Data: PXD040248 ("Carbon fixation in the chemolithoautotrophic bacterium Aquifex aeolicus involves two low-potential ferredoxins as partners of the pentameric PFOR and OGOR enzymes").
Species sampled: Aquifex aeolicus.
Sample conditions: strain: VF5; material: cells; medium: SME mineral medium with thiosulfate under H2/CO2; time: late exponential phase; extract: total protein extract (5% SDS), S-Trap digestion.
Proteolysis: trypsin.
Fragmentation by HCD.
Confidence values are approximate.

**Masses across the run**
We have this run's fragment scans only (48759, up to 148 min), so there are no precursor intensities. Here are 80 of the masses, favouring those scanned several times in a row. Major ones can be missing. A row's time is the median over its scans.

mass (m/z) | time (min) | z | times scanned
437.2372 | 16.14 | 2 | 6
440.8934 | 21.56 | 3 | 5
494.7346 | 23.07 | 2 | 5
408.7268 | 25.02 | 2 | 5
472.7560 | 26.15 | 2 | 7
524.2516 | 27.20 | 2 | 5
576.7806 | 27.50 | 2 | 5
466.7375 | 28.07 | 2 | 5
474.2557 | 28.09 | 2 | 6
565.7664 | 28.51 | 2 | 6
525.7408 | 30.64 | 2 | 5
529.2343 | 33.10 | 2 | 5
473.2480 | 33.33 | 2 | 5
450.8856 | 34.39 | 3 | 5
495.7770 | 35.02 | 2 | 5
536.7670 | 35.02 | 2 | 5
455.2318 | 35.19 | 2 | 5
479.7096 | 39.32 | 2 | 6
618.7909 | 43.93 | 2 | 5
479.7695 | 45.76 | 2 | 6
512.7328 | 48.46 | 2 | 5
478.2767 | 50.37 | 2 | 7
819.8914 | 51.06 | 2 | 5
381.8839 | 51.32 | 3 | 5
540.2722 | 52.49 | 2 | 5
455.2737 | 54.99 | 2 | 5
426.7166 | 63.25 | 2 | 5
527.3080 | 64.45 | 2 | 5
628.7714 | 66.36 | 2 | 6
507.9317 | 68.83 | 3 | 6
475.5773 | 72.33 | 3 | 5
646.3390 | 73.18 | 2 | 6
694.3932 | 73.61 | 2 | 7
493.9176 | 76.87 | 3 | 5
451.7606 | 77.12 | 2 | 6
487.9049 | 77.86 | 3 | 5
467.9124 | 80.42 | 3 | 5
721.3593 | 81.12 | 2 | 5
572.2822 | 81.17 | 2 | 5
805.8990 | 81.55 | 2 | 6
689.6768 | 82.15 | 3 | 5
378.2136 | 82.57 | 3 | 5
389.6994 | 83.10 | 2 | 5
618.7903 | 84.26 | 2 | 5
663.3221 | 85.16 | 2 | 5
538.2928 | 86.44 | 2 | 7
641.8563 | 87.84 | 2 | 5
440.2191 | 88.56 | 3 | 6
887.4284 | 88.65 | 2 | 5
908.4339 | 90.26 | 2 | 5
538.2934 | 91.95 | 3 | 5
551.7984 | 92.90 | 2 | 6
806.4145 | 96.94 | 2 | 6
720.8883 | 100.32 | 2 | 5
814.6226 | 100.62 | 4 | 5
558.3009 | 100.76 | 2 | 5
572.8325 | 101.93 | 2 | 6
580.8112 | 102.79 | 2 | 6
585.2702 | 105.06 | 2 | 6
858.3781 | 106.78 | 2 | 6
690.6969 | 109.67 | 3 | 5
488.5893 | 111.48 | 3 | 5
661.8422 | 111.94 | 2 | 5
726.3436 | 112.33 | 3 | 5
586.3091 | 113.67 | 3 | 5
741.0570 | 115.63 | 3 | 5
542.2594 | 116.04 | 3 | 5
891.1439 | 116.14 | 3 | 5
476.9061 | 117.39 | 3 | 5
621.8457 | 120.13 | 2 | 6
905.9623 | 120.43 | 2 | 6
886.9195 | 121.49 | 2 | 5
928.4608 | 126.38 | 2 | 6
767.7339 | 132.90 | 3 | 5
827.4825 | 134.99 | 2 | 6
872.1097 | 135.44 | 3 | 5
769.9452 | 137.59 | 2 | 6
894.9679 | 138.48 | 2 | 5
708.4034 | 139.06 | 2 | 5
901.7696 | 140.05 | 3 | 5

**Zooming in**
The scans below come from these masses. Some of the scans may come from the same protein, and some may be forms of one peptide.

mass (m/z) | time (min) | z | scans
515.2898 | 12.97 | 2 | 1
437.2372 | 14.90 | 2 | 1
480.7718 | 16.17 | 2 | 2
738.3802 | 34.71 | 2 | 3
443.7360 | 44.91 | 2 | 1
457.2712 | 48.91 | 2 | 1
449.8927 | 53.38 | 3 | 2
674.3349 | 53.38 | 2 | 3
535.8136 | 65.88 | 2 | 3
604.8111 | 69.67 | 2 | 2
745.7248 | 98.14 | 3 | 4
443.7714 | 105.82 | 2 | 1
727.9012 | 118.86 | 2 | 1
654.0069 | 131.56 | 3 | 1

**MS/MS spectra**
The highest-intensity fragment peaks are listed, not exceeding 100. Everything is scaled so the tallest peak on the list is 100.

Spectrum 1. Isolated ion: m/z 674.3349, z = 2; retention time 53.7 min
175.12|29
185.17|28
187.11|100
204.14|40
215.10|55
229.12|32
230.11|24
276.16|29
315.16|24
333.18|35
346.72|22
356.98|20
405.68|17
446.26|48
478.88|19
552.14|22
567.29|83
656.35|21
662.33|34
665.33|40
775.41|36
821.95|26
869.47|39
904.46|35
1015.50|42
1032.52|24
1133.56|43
Assignment: DVTQELKEEEK [very high, 99%]
Fragment matches:
| m/z | ion |
|---|---|
| 276.16 | y2 +EK |
| 662.33 | y5 +KEE |
| 775.41 | y6 +L |
| 904.46 | y7 +E |
| 1032.52 | y8 +Q |
| 1133.56 | y9 +T |
| 567.29 | y9^2 |
| 215.10 | b2 +DV |
| 1015.50 | y8-NH3 |
| 187.11 | a2 |
| 665.33 | precursor-H2O^2 |
| 230.11 | internal TQ |

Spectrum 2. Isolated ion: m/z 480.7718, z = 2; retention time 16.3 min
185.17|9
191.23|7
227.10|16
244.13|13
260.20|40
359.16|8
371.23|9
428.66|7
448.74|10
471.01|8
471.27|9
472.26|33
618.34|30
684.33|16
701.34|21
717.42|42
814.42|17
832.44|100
Assignment: KDVTQELK [very high, 99%]
Fragment matches:
| m/z | ion |
|---|---|
| 260.20 | y2 +LK |
| 618.34 | y5 +TQE |
| 717.42 | y6 +V |
| 832.44 | y7 +D |
| 244.13 | b2 +KD |
| 701.34 | b6 |
| 814.42 | b7 +L |
| 371.23 | y3-H2O |
| 227.10 | b2-NH3 |
| 684.33 | b6-NH3 |
| 472.26 | precursor-NH3^2 |
| 359.16 | internal TQE |

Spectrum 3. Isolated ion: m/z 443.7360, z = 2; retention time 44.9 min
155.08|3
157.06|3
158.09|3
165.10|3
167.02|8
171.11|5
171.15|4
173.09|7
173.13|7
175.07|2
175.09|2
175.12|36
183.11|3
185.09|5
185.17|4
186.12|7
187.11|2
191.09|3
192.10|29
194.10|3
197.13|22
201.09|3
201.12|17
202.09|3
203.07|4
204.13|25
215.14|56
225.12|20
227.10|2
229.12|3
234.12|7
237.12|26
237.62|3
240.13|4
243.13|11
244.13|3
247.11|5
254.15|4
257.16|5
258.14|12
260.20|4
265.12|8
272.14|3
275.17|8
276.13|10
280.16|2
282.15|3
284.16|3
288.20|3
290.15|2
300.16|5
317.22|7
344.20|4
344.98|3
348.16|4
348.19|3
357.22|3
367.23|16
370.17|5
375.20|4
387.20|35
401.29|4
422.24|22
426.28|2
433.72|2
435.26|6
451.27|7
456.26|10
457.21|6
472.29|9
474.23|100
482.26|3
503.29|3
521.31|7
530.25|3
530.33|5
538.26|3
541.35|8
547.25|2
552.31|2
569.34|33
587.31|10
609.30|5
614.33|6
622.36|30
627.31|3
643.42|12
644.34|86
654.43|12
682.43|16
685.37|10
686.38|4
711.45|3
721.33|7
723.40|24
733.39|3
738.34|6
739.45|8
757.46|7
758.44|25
Assignment: ELGISPDR [very high, 99%]
Fragment matches:
| m/z | ion |
|---|---|
| 175.12 | y1 +R |
| 290.15 | y2 +D |
| 387.20 | y3 +P |
| 474.23 | y4 +S |
| 237.62 | y4^2 |
| 587.31 | y5 +I |
| 644.34 | y6 +G |
| 243.13 | b2 +EL |
| 300.16 | b3 +G |
| 158.09 | y1-NH3 |
| 272.14 | y2-H2O |
| 370.17 | y3-NH3 |
| 457.21 | y4-NH3 |
| 627.31 | y6-NH3 |
| 225.12 | b2-H2O |
| 282.15 | b3-H2O |
| 482.26 | b5-H2O |
| 215.14 | a2 |
| 240.13 | internal GIS-H2O |
| 258.14 | internal GIS |

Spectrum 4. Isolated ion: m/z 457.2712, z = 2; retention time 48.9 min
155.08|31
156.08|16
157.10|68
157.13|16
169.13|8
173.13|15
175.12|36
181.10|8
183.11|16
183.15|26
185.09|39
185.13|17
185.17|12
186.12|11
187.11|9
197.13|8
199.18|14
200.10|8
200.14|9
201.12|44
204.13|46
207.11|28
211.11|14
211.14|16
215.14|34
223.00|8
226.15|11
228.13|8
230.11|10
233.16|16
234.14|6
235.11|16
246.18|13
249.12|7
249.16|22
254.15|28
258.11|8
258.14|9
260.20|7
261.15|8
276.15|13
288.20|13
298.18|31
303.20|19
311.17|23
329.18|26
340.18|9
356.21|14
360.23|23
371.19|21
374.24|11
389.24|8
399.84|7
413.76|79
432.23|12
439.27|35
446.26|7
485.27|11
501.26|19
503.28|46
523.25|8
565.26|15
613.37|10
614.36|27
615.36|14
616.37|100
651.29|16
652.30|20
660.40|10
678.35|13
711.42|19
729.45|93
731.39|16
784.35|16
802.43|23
Assignment: SPLIEQVK [very high, 99%]
Fragment matches:
| m/z | ion |
|---|---|
| 246.18 | y2 +VK |
| 374.24 | y3 +Q |
| 503.28 | y4 +E |
| 616.37 | y5 +I |
| 729.45 | y6 +L |
| 413.76 | y7^2 +P |
| 185.09 | b2 +SP |
| 298.18 | b3 +L |
| 485.27 | y4-H2O |
| 157.10 | a2 |
Likely interfering peptide: IADAVLEGK/2 at m/z 458.26, with b2 185.13, y2 204.13, b4 371.19, y4 446.26, y7 731.39, y8 802.43

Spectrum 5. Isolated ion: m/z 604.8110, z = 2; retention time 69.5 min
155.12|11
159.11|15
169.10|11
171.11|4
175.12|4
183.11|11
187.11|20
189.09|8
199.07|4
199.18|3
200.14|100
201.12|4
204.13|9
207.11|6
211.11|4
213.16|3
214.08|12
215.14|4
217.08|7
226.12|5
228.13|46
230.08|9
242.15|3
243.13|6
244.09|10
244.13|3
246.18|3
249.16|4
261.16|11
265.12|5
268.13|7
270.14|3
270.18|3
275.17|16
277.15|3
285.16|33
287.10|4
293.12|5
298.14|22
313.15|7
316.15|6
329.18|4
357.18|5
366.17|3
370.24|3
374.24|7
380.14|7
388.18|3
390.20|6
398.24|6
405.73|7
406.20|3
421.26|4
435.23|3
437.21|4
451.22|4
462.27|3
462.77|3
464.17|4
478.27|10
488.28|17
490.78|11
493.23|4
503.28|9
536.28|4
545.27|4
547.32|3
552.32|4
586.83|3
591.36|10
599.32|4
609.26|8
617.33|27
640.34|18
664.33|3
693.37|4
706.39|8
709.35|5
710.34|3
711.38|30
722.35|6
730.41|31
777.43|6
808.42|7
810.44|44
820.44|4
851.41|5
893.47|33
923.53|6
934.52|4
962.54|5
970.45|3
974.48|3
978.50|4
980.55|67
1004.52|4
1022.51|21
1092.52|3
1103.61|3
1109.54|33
Assignment: VSEYLENLNK [very high, 99%]
Fragment matches:
| m/z | ion |
|---|---|
| 261.16 | y2 +NK |
| 374.24 | y3 +L |
| 488.28 | y4 +N |
| 617.33 | y5 +E |
| 730.41 | y6 +L |
| 893.47 | y7 +Y |
| 1022.51 | y8 +E |
| 1109.54 | y9 +S |
| 187.11 | b2 +VS |
| 316.15 | b3 +E |
| 244.13 | y2-NH3 |
| 599.32 | y5-H2O |
| 1092.52 | y9-NH3 |
| 169.10 | b2-H2O |
| 298.14 | b3-H2O |
| 159.11 | a2 |
| 357.18 | internal LEN |
| 380.14 | internal SEY |
| 388.18 | internal EYL-H2O |
| 406.20 | internal EYL |
| 493.23 | internal SEYL |
Likely interfering peptide: NIGIVAHIDAGK/2 at m/z 604.34, with y2 204.13, b2 228.13, y3 275.17, b3 285.16, y4 390.20, b4 398.24, y5 503.28, y6 640.34, y7 711.38, y8 810.44, y9 923.53, y10 980.55

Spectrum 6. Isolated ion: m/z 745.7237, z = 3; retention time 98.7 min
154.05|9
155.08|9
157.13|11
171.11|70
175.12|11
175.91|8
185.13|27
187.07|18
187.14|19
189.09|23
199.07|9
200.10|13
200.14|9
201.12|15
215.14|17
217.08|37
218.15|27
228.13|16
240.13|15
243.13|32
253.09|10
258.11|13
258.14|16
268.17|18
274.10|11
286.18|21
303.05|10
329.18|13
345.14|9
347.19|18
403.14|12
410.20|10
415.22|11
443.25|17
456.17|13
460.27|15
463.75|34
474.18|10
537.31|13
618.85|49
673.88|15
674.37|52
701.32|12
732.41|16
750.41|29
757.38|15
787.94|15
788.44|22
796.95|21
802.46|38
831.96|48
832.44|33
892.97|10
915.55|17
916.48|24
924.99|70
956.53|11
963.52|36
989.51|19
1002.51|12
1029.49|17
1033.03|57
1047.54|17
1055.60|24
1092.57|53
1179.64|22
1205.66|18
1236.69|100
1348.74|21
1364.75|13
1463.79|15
Assignment: AVSEGEAQVQPSHISAALIEAK [very high, 99%]
Fragment matches:
| m/z | ion |
|---|---|
| 218.15 | y2 +AK |
| 347.19 | y3 +E |
| 460.27 | y4 +I |
| 802.46 | y8 |
| 915.55 | y9 +I |
| 1236.69 | y12 +PSH |
| 618.85 | y12^2 |
| 1364.75 | y13 +Q |
| 732.41 | y14^2 +V |
| 831.96 | y16^2 +AQ |
| 924.99 | y18^2 +GE |
| 989.51 | y19^2 +E |
| 1033.03 | y20^2 +S |
| 171.11 | b2 +AV |
| 258.14 | b3 +S |
| 200.14 | y2-H2O |
| 201.12 | y2-NH3 |
| 329.18 | y3-H2O |
| 443.25 | y4-NH3 |
| 673.88 | y13-H2O^2 |
| 674.37 | y13-NH3^2 |
| 787.94 | y15-NH3^2 |
| 916.48 | y18-NH3^2 |
| 240.13 | b3-H2O |
| 157.13 | internal AL-CO |
| 185.13 | internal AL |
| 187.07 | internal EG |
| 189.09 | internal SE-CO |
| 199.07 | internal SE-H2O |
| 200.10 | internal AQ |
| 215.14 | internal IE-CO |
| 217.08 | internal SE |
| 228.13 | internal QV |
| 243.13 | internal IE |
| 258.11 | internal GEA |
| 274.10 | internal SEG |
| 403.14 | internal SEGE |
| 788.44 | y15-NH3^2 13C |

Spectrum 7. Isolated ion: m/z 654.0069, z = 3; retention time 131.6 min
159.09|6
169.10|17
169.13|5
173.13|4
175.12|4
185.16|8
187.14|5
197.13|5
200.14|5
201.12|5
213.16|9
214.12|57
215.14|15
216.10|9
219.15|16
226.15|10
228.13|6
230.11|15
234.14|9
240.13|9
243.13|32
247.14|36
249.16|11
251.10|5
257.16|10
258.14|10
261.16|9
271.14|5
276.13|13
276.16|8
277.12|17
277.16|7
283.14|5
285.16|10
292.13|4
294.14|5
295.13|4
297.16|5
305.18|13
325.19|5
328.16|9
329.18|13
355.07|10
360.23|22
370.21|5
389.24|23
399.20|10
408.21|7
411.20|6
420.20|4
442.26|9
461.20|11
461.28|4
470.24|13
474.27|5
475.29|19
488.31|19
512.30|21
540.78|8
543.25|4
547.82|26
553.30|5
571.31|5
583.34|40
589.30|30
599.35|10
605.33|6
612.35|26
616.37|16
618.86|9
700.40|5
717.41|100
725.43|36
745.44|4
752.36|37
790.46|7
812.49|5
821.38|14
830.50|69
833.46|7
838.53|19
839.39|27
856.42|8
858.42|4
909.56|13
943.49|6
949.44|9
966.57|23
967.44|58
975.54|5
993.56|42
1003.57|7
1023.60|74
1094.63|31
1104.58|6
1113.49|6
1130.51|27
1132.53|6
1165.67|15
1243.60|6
Assignment: KPTFDYSQYLTQVLEK [very high, 99%]
Fragment matches:
| m/z | ion |
|---|---|
| 276.16 | y2 +EK |
| 389.24 | y3 +L |
| 488.31 | y4 +V |
| 616.37 | y5 +Q |
| 717.41 | y6 +T |
| 830.50 | y7 +L |
| 993.56 | y8 +Y |
| 226.15 | b2 +KP |
| 474.27 | b4 +TF |
| 589.30 | b5 +D |
| 752.36 | b6 +Y |
| 839.39 | b7 +S |
| 420.20 | b7^2 |
| 967.44 | b8 +Q |
| 1130.51 | b9 +Y |
| 1243.60 | b10 +L |
| 258.14 | y2-H2O |
| 599.35 | y5-NH3 |
| 812.49 | y7-H2O |
| 975.54 | y8-H2O |
| 1104.58 | y9-NH3 |
| 821.38 | b7-H2O |
| 411.20 | b7-H2O^2 |
| 949.44 | b8-H2O |
| 1113.49 | b9-NH3 |
| 329.18 | internal TQV |
| 442.26 | internal LTQV |
| 461.20 | internal PTFD |

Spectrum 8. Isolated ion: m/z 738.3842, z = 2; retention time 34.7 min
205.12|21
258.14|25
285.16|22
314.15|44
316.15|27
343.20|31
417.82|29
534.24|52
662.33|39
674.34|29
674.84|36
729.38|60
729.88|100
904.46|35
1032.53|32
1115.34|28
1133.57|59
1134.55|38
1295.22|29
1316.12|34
Compared with scan 1, the neutral mass is about 128.10 Da heavier. The peaks in common include scan 1's y5, y7, y8 and y9. Shifted by that mass: that scan's b2 to 343.20 (b3 here).
Assignment: KDVTQELKEEEK [very high, 99%]
Fragment matches:
| m/z | ion |
|---|---|
| 534.24 | y4 |
| 662.33 | y5 +K |
| 904.46 | y7 +EL |
| 1032.53 | y8 +Q |
| 1133.57 | y9 +T |
| 674.34 | y11^2 +DV |
| 343.20 | b3 +KDV |
| 258.14 | y2-H2O |
| 729.38 | precursor-H2O^2 |
| 729.88 | precursor-NH3^2 |
| 316.15 | internal DVT |
| 674.84 | y11^2 13C |

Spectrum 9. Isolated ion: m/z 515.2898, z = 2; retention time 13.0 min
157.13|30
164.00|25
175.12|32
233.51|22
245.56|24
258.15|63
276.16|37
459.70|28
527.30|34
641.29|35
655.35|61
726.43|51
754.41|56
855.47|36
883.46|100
Assignment: RQLEQVEK [moderate, 75%] or another sequence or form [very low, 25%]
Fragment matches:
| m/z | ion |
|---|---|
| 276.16 | y2 +EK |
| 527.30 | b4 |
| 655.35 | b5 +Q |
| 754.41 | b6 +V |
| 883.46 | b7 +E |
| 258.15 | y2-H2O |
| 855.47 | y7-H2O |
| 726.43 | a6 |

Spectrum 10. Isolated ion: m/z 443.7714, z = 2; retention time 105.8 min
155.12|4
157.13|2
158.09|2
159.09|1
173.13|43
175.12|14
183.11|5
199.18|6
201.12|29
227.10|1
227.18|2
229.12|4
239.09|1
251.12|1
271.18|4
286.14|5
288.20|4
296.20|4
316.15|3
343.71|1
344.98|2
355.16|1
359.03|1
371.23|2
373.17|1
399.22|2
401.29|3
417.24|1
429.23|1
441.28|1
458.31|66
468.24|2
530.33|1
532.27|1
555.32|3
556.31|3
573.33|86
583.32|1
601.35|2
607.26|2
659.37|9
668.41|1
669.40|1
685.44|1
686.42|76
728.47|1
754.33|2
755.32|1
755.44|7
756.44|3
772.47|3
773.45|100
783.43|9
Assignment: LSIDGLIR [very high, 99%]
Fragment matches:
| m/z | ion |
|---|---|
| 175.12 | y1 +R |
| 288.20 | y2 +I |
| 401.29 | y3 +L |
| 458.31 | y4 +G |
| 573.33 | y5 +D |
| 686.42 | y6 +I |
| 343.71 | y6^2 |
| 773.45 | y7 +S |
| 201.12 | b2 +LS |
| 429.23 | b4 +ID |
| 158.09 | y1-NH3 |
| 271.18 | y2-NH3 |
| 441.28 | y4-NH3 |
| 555.32 | y5-H2O |
| 556.31 | y5-NH3 |
| 668.41 | y6-H2O |
| 669.40 | y6-NH3 |
| 755.44 | y7-H2O |
| 183.11 | b2-H2O |
| 296.20 | b3-H2O |
| 468.24 | b5-H2O |
| 173.13 | a2 |
| 199.18 | internal LI-CO |
| 227.18 | internal LI |
| 229.12 | internal ID |
| 286.14 | internal IDG |
| 316.15 | internal SID |
| 373.17 | internal SIDG |
| 399.22 | internal IDGL |

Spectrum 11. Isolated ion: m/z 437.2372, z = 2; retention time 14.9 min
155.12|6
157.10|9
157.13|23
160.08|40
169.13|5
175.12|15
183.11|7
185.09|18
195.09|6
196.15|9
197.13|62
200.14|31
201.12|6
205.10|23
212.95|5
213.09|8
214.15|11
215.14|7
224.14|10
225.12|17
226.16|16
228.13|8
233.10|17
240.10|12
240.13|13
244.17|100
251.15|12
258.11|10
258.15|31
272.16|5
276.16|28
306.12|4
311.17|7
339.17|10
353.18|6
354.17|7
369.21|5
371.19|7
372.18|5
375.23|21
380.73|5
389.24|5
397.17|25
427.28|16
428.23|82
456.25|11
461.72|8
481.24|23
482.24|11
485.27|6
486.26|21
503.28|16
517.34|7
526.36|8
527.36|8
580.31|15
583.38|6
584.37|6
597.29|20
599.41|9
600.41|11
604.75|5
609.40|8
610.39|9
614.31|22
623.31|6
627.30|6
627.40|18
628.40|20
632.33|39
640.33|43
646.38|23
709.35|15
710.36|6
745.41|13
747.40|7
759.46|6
Assignment: QLEQVEK [very high, 99%]
Fragment matches:
| m/z | ion |
|---|---|
| 276.16 | y2 +EK |
| 375.23 | y3 +V |
| 503.28 | y4 +Q |
| 632.33 | y5 +E |
| 745.41 | y6 +L |
| 371.19 | b3 +QLE |
| 258.15 | y2-H2O |
| 486.26 | y4-NH3 |
| 614.31 | y5-H2O |
| 224.14 | b2-H2O |
| 225.12 | b2-NH3 |
| 353.18 | b3-H2O |
| 354.17 | b3-NH3 |
| 481.24 | b4-H2O |
| 580.31 | b5-H2O |
| 709.35 | b6-H2O |
| 214.15 | a2 |
| 428.23 | precursor-H2O^2 |

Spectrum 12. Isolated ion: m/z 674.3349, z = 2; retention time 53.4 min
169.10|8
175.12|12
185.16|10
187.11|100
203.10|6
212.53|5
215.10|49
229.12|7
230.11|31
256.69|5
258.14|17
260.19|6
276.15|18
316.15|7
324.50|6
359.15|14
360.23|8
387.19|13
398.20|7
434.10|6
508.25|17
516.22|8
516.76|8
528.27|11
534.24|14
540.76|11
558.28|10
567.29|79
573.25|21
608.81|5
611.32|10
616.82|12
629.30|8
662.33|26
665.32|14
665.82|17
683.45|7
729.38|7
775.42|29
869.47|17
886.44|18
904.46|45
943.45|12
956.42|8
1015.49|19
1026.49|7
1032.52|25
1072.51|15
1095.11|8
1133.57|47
Same precursor as scan 1 and at about the same time. The peaks in common include scan 1's b2, y2, y5, y6, y7, y8, y9 and y9^2.
Assignment: DVTQELKEEEK [very high, 99%]
Fragment matches:
| m/z | ion |
|---|---|
| 276.15 | y2 +EK |
| 534.24 | y4 +EE |
| 662.33 | y5 +K |
| 775.42 | y6 +L |
| 904.46 | y7 +E |
| 1032.52 | y8 +Q |
| 516.76 | y8^2 |
| 1133.57 | y9 +T |
| 567.29 | y9^2 |
| 616.82 | y10^2 +V |
| 215.10 | b2 +DV |
| 316.15 | b3 +T |
| 573.25 | b5 +QE |
| 1072.51 | b9 |
| 258.14 | y2-H2O |
| 387.19 | y3-H2O |
| 516.22 | y4-H2O |
| 886.44 | y7-H2O |
| 1015.49 | y8-NH3 |
| 508.25 | y8-NH3^2 |
| 558.28 | y9-H2O^2 |
| 187.11 | a2 |
| 665.32 | precursor-H2O^2 |
| 665.82 | precursor-NH3^2 |
| 230.11 | internal TQ |
| 359.15 | internal TQE |

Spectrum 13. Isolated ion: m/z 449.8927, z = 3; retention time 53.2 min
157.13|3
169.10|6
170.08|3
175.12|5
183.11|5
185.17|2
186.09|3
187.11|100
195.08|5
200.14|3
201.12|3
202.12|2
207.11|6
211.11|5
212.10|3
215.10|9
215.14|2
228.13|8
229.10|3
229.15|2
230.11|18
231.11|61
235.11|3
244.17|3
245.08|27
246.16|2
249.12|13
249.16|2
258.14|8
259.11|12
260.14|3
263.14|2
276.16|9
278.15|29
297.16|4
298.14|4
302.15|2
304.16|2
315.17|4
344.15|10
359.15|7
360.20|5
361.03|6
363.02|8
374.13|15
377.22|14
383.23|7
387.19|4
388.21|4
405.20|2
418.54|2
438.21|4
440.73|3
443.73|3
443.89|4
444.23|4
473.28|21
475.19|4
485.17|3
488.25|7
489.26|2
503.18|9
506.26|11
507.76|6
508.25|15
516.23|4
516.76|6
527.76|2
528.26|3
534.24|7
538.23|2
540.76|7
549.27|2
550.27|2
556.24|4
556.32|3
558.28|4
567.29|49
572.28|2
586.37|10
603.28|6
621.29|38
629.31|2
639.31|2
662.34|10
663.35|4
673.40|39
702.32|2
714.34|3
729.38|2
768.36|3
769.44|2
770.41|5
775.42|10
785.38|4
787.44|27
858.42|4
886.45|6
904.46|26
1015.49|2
The same neutral mass as scan 1, in a different charge state. Shared peaks include that scan's b2, y2, y5, y6, y7 and y9^2.
Assignment: DVTQELKEEEK [very high, 99%]
Fragment matches:
| m/z | ion |
|---|---|
| 276.16 | y2 +EK |
| 405.20 | y3 +E |
| 534.24 | y4 +E |
| 662.34 | y5 +K |
| 775.42 | y6 +L |
| 388.21 | y6^2 |
| 904.46 | y7 +E |
| 516.76 | y8^2 +Q |
| 567.29 | y9^2 +T |
| 215.10 | b2 +DV |
| 258.14 | y2-H2O |
| 387.19 | y3-H2O |
| 516.23 | y4-H2O |
| 259.11 | y4-NH3^2 |
| 886.45 | y7-H2O |
| 443.73 | y7-H2O^2 |
| 1015.49 | y8-NH3 |
| 507.76 | y8-H2O^2 |
| 508.25 | y8-NH3^2 |
| 558.28 | y9-H2O^2 |
| 298.14 | b3-H2O |
| 527.76 | b9-H2O^2 |
| 187.11 | a2 |
| 443.89 | precursor-H2O^3 |
| 359.15 | internal TQE |
| 528.26 | b9-H2O^2 13C |
Likely interfering peptide: INSLLNAR/2 at m/z 450.77, with y1 175.12, b2 228.13, y2 246.16, b3 315.17, y3 360.20, y4 473.28, y5 586.37, y6 673.40, y7 787.44

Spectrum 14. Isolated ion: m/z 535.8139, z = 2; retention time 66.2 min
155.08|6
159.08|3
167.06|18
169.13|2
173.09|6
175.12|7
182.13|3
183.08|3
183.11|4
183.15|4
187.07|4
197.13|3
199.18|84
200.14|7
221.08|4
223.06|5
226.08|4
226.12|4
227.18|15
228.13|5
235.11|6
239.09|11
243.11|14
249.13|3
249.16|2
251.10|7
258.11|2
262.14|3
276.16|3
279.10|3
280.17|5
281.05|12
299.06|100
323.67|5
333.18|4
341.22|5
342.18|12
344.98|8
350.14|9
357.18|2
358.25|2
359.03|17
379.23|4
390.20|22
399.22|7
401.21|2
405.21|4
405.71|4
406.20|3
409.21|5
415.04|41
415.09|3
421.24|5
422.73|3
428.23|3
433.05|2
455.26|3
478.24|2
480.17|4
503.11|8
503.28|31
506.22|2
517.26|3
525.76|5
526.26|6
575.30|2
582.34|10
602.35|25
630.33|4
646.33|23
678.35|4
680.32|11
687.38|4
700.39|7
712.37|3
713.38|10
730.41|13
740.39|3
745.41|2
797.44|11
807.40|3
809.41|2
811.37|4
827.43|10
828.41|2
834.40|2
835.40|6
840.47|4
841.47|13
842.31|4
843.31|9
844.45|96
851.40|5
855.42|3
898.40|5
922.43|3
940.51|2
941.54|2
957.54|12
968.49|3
Assignment: LINQVLGGEK [very high, 99%]
Fragment matches:
| m/z | ion |
|---|---|
| 276.16 | y2 +EK |
| 333.18 | y3 +G |
| 390.20 | y4 +G |
| 503.28 | y5 +L |
| 602.35 | y6 +V |
| 730.41 | y7 +Q |
| 844.45 | y8 +N |
| 422.73 | y8^2 |
| 957.54 | y9 +I |
| 227.18 | b2 +LI |
| 341.22 | b3 +N |
| 827.43 | y8-NH3 |
| 940.51 | y9-NH3 |
| 199.18 | a2 |
| 228.13 | internal LGG |
| 342.18 | internal NQV |
| 357.18 | internal LGGE |
| 455.26 | internal INQV |

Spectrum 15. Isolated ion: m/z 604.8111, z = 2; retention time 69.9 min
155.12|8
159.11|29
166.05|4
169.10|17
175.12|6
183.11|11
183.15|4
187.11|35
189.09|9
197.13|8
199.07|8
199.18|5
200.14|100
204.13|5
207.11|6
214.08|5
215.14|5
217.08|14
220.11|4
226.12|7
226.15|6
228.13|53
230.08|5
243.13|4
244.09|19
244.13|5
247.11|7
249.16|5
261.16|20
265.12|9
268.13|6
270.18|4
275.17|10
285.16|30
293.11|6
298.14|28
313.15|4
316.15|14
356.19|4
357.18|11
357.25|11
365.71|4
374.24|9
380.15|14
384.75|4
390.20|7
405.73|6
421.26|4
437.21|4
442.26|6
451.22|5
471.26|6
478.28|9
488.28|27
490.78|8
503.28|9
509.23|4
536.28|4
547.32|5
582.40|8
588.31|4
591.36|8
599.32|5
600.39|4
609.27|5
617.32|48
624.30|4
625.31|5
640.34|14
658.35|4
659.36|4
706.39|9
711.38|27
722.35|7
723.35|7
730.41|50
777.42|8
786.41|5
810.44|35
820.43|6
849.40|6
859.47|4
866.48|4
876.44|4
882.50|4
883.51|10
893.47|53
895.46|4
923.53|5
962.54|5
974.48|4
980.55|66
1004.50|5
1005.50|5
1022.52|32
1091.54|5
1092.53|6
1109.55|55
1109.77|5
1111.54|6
The same precursor as scan 5 and at about the same time. Recurring here: scan 5's y2, y3, y4, y5, y6, y7, y8 and y9.
Assignment: VSEYLENLNK [very high, 99%]
Fragment matches:
| m/z | ion |
|---|---|
| 261.16 | y2 +NK |
| 374.24 | y3 +L |
| 488.28 | y4 +N |
| 617.32 | y5 +E |
| 730.41 | y6 +L |
| 365.71 | y6^2 |
| 893.47 | y7 +Y |
| 1022.52 | y8 +E |
| 1109.55 | y9 +S |
| 187.11 | b2 +VS |
| 316.15 | b3 +E |
| 244.13 | y2-NH3 |
| 471.26 | y4-NH3 |
| 599.32 | y5-H2O |
| 876.44 | y7-NH3 |
| 1004.50 | y8-H2O |
| 1091.54 | y9-H2O |
| 1092.53 | y9-NH3 |
| 169.10 | b2-H2O |
| 298.14 | b3-H2O |
| 159.11 | a2 |
| 357.18 | internal LEN |
| 380.15 | internal SEY |
| 1005.50 | y8-H2O 13C |
Likely interfering peptide: NIGIVAHIDAGK/2 at m/z 604.34, with y2 204.13, b2 228.13, y3 275.17, b3 285.16, y4 390.20, y5 503.28, y6 640.34, y7 711.38, y8 810.44, y9 923.53, y10 980.55

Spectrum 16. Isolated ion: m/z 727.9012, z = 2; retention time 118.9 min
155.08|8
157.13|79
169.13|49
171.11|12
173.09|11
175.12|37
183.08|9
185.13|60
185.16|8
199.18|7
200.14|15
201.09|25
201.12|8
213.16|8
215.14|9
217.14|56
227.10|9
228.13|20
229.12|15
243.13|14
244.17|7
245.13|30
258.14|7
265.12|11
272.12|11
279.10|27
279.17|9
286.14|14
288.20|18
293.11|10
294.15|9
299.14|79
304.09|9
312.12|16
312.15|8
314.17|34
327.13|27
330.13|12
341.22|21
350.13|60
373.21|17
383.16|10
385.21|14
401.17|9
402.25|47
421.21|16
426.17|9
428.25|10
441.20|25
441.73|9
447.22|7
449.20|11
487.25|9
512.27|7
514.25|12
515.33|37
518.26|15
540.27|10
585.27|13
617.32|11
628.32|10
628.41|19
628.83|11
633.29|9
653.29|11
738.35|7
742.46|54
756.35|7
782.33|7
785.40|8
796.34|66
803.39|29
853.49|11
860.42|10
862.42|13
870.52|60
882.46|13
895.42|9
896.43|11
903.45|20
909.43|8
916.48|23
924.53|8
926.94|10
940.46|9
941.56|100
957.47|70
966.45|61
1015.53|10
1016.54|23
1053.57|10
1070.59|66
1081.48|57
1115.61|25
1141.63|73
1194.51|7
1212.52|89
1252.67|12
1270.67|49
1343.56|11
Assignment: AIEAEAQNLINLR [very high, 99%]
Fragment matches:
| m/z | ion |
|---|---|
| 175.12 | y1 +R |
| 288.20 | y2 +L |
| 402.25 | y3 +N |
| 515.33 | y4 +I |
| 628.41 | y5 +L |
| 742.46 | y6 +N |
| 870.52 | y7 +Q |
| 941.56 | y8 +A |
| 1070.59 | y9 +E |
| 1141.63 | y10 +A |
| 1270.67 | y11 +E |
| 185.13 | b2 +AI |
| 314.17 | b3 +E |
| 385.21 | b4 +A |
| 514.25 | b5 +E |
| 1053.57 | b10 |
| 853.49 | y7-NH3 |
| 924.53 | y8-NH3 |
| 1252.67 | y11-H2O |
| 157.13 | a2 |
| 272.12 | internal AEA |
| 312.12 | internal EAE-H2O |
| 330.13 | internal EAE |
| 341.22 | internal NLI |
| 401.17 | internal EAEA |

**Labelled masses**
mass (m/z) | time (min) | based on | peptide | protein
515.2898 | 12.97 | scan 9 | RQLEQVEK (uncertain) | clpB, if the peptide is right
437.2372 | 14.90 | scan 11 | QLEQVEK | clpB
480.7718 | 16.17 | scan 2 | KDVTQELK | clpB
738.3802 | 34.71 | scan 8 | KDVTQELKEEEK | clpB
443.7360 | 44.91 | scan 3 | ELGISPDR | clpB
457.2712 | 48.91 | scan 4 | SPLIEQVK | clpB
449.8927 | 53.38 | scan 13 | DVTQELKEEEK | clpB
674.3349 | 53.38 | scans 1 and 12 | DVTQELKEEEK | clpB
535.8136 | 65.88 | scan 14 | LINQVLGGEK | clpB
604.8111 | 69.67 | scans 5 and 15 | VSEYLENLNK | clpB
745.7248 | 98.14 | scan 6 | AVSEGEAQVQPSHISAALIEAK | clpB
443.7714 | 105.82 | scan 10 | LSIDGLIR | clpB
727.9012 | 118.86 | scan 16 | AIEAEAQNLINLR | clpB
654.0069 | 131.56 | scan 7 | KPTFDYSQYLTQVLEK | clpB

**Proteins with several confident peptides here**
- Scans 1, 2, 3, 4, 5, 6, 7, 8, 10, 11, 12, 13, 14, 15 and 16: 12 peptides of Chaperone protein ClpB (clpB, O67588). These scans cover residues 65-74, 79-91, 154-160, 179-186, 192-207, 220-235, 240-261, 268-277 and 281-292 of its 1006 residues. Scan 9 may belong here too.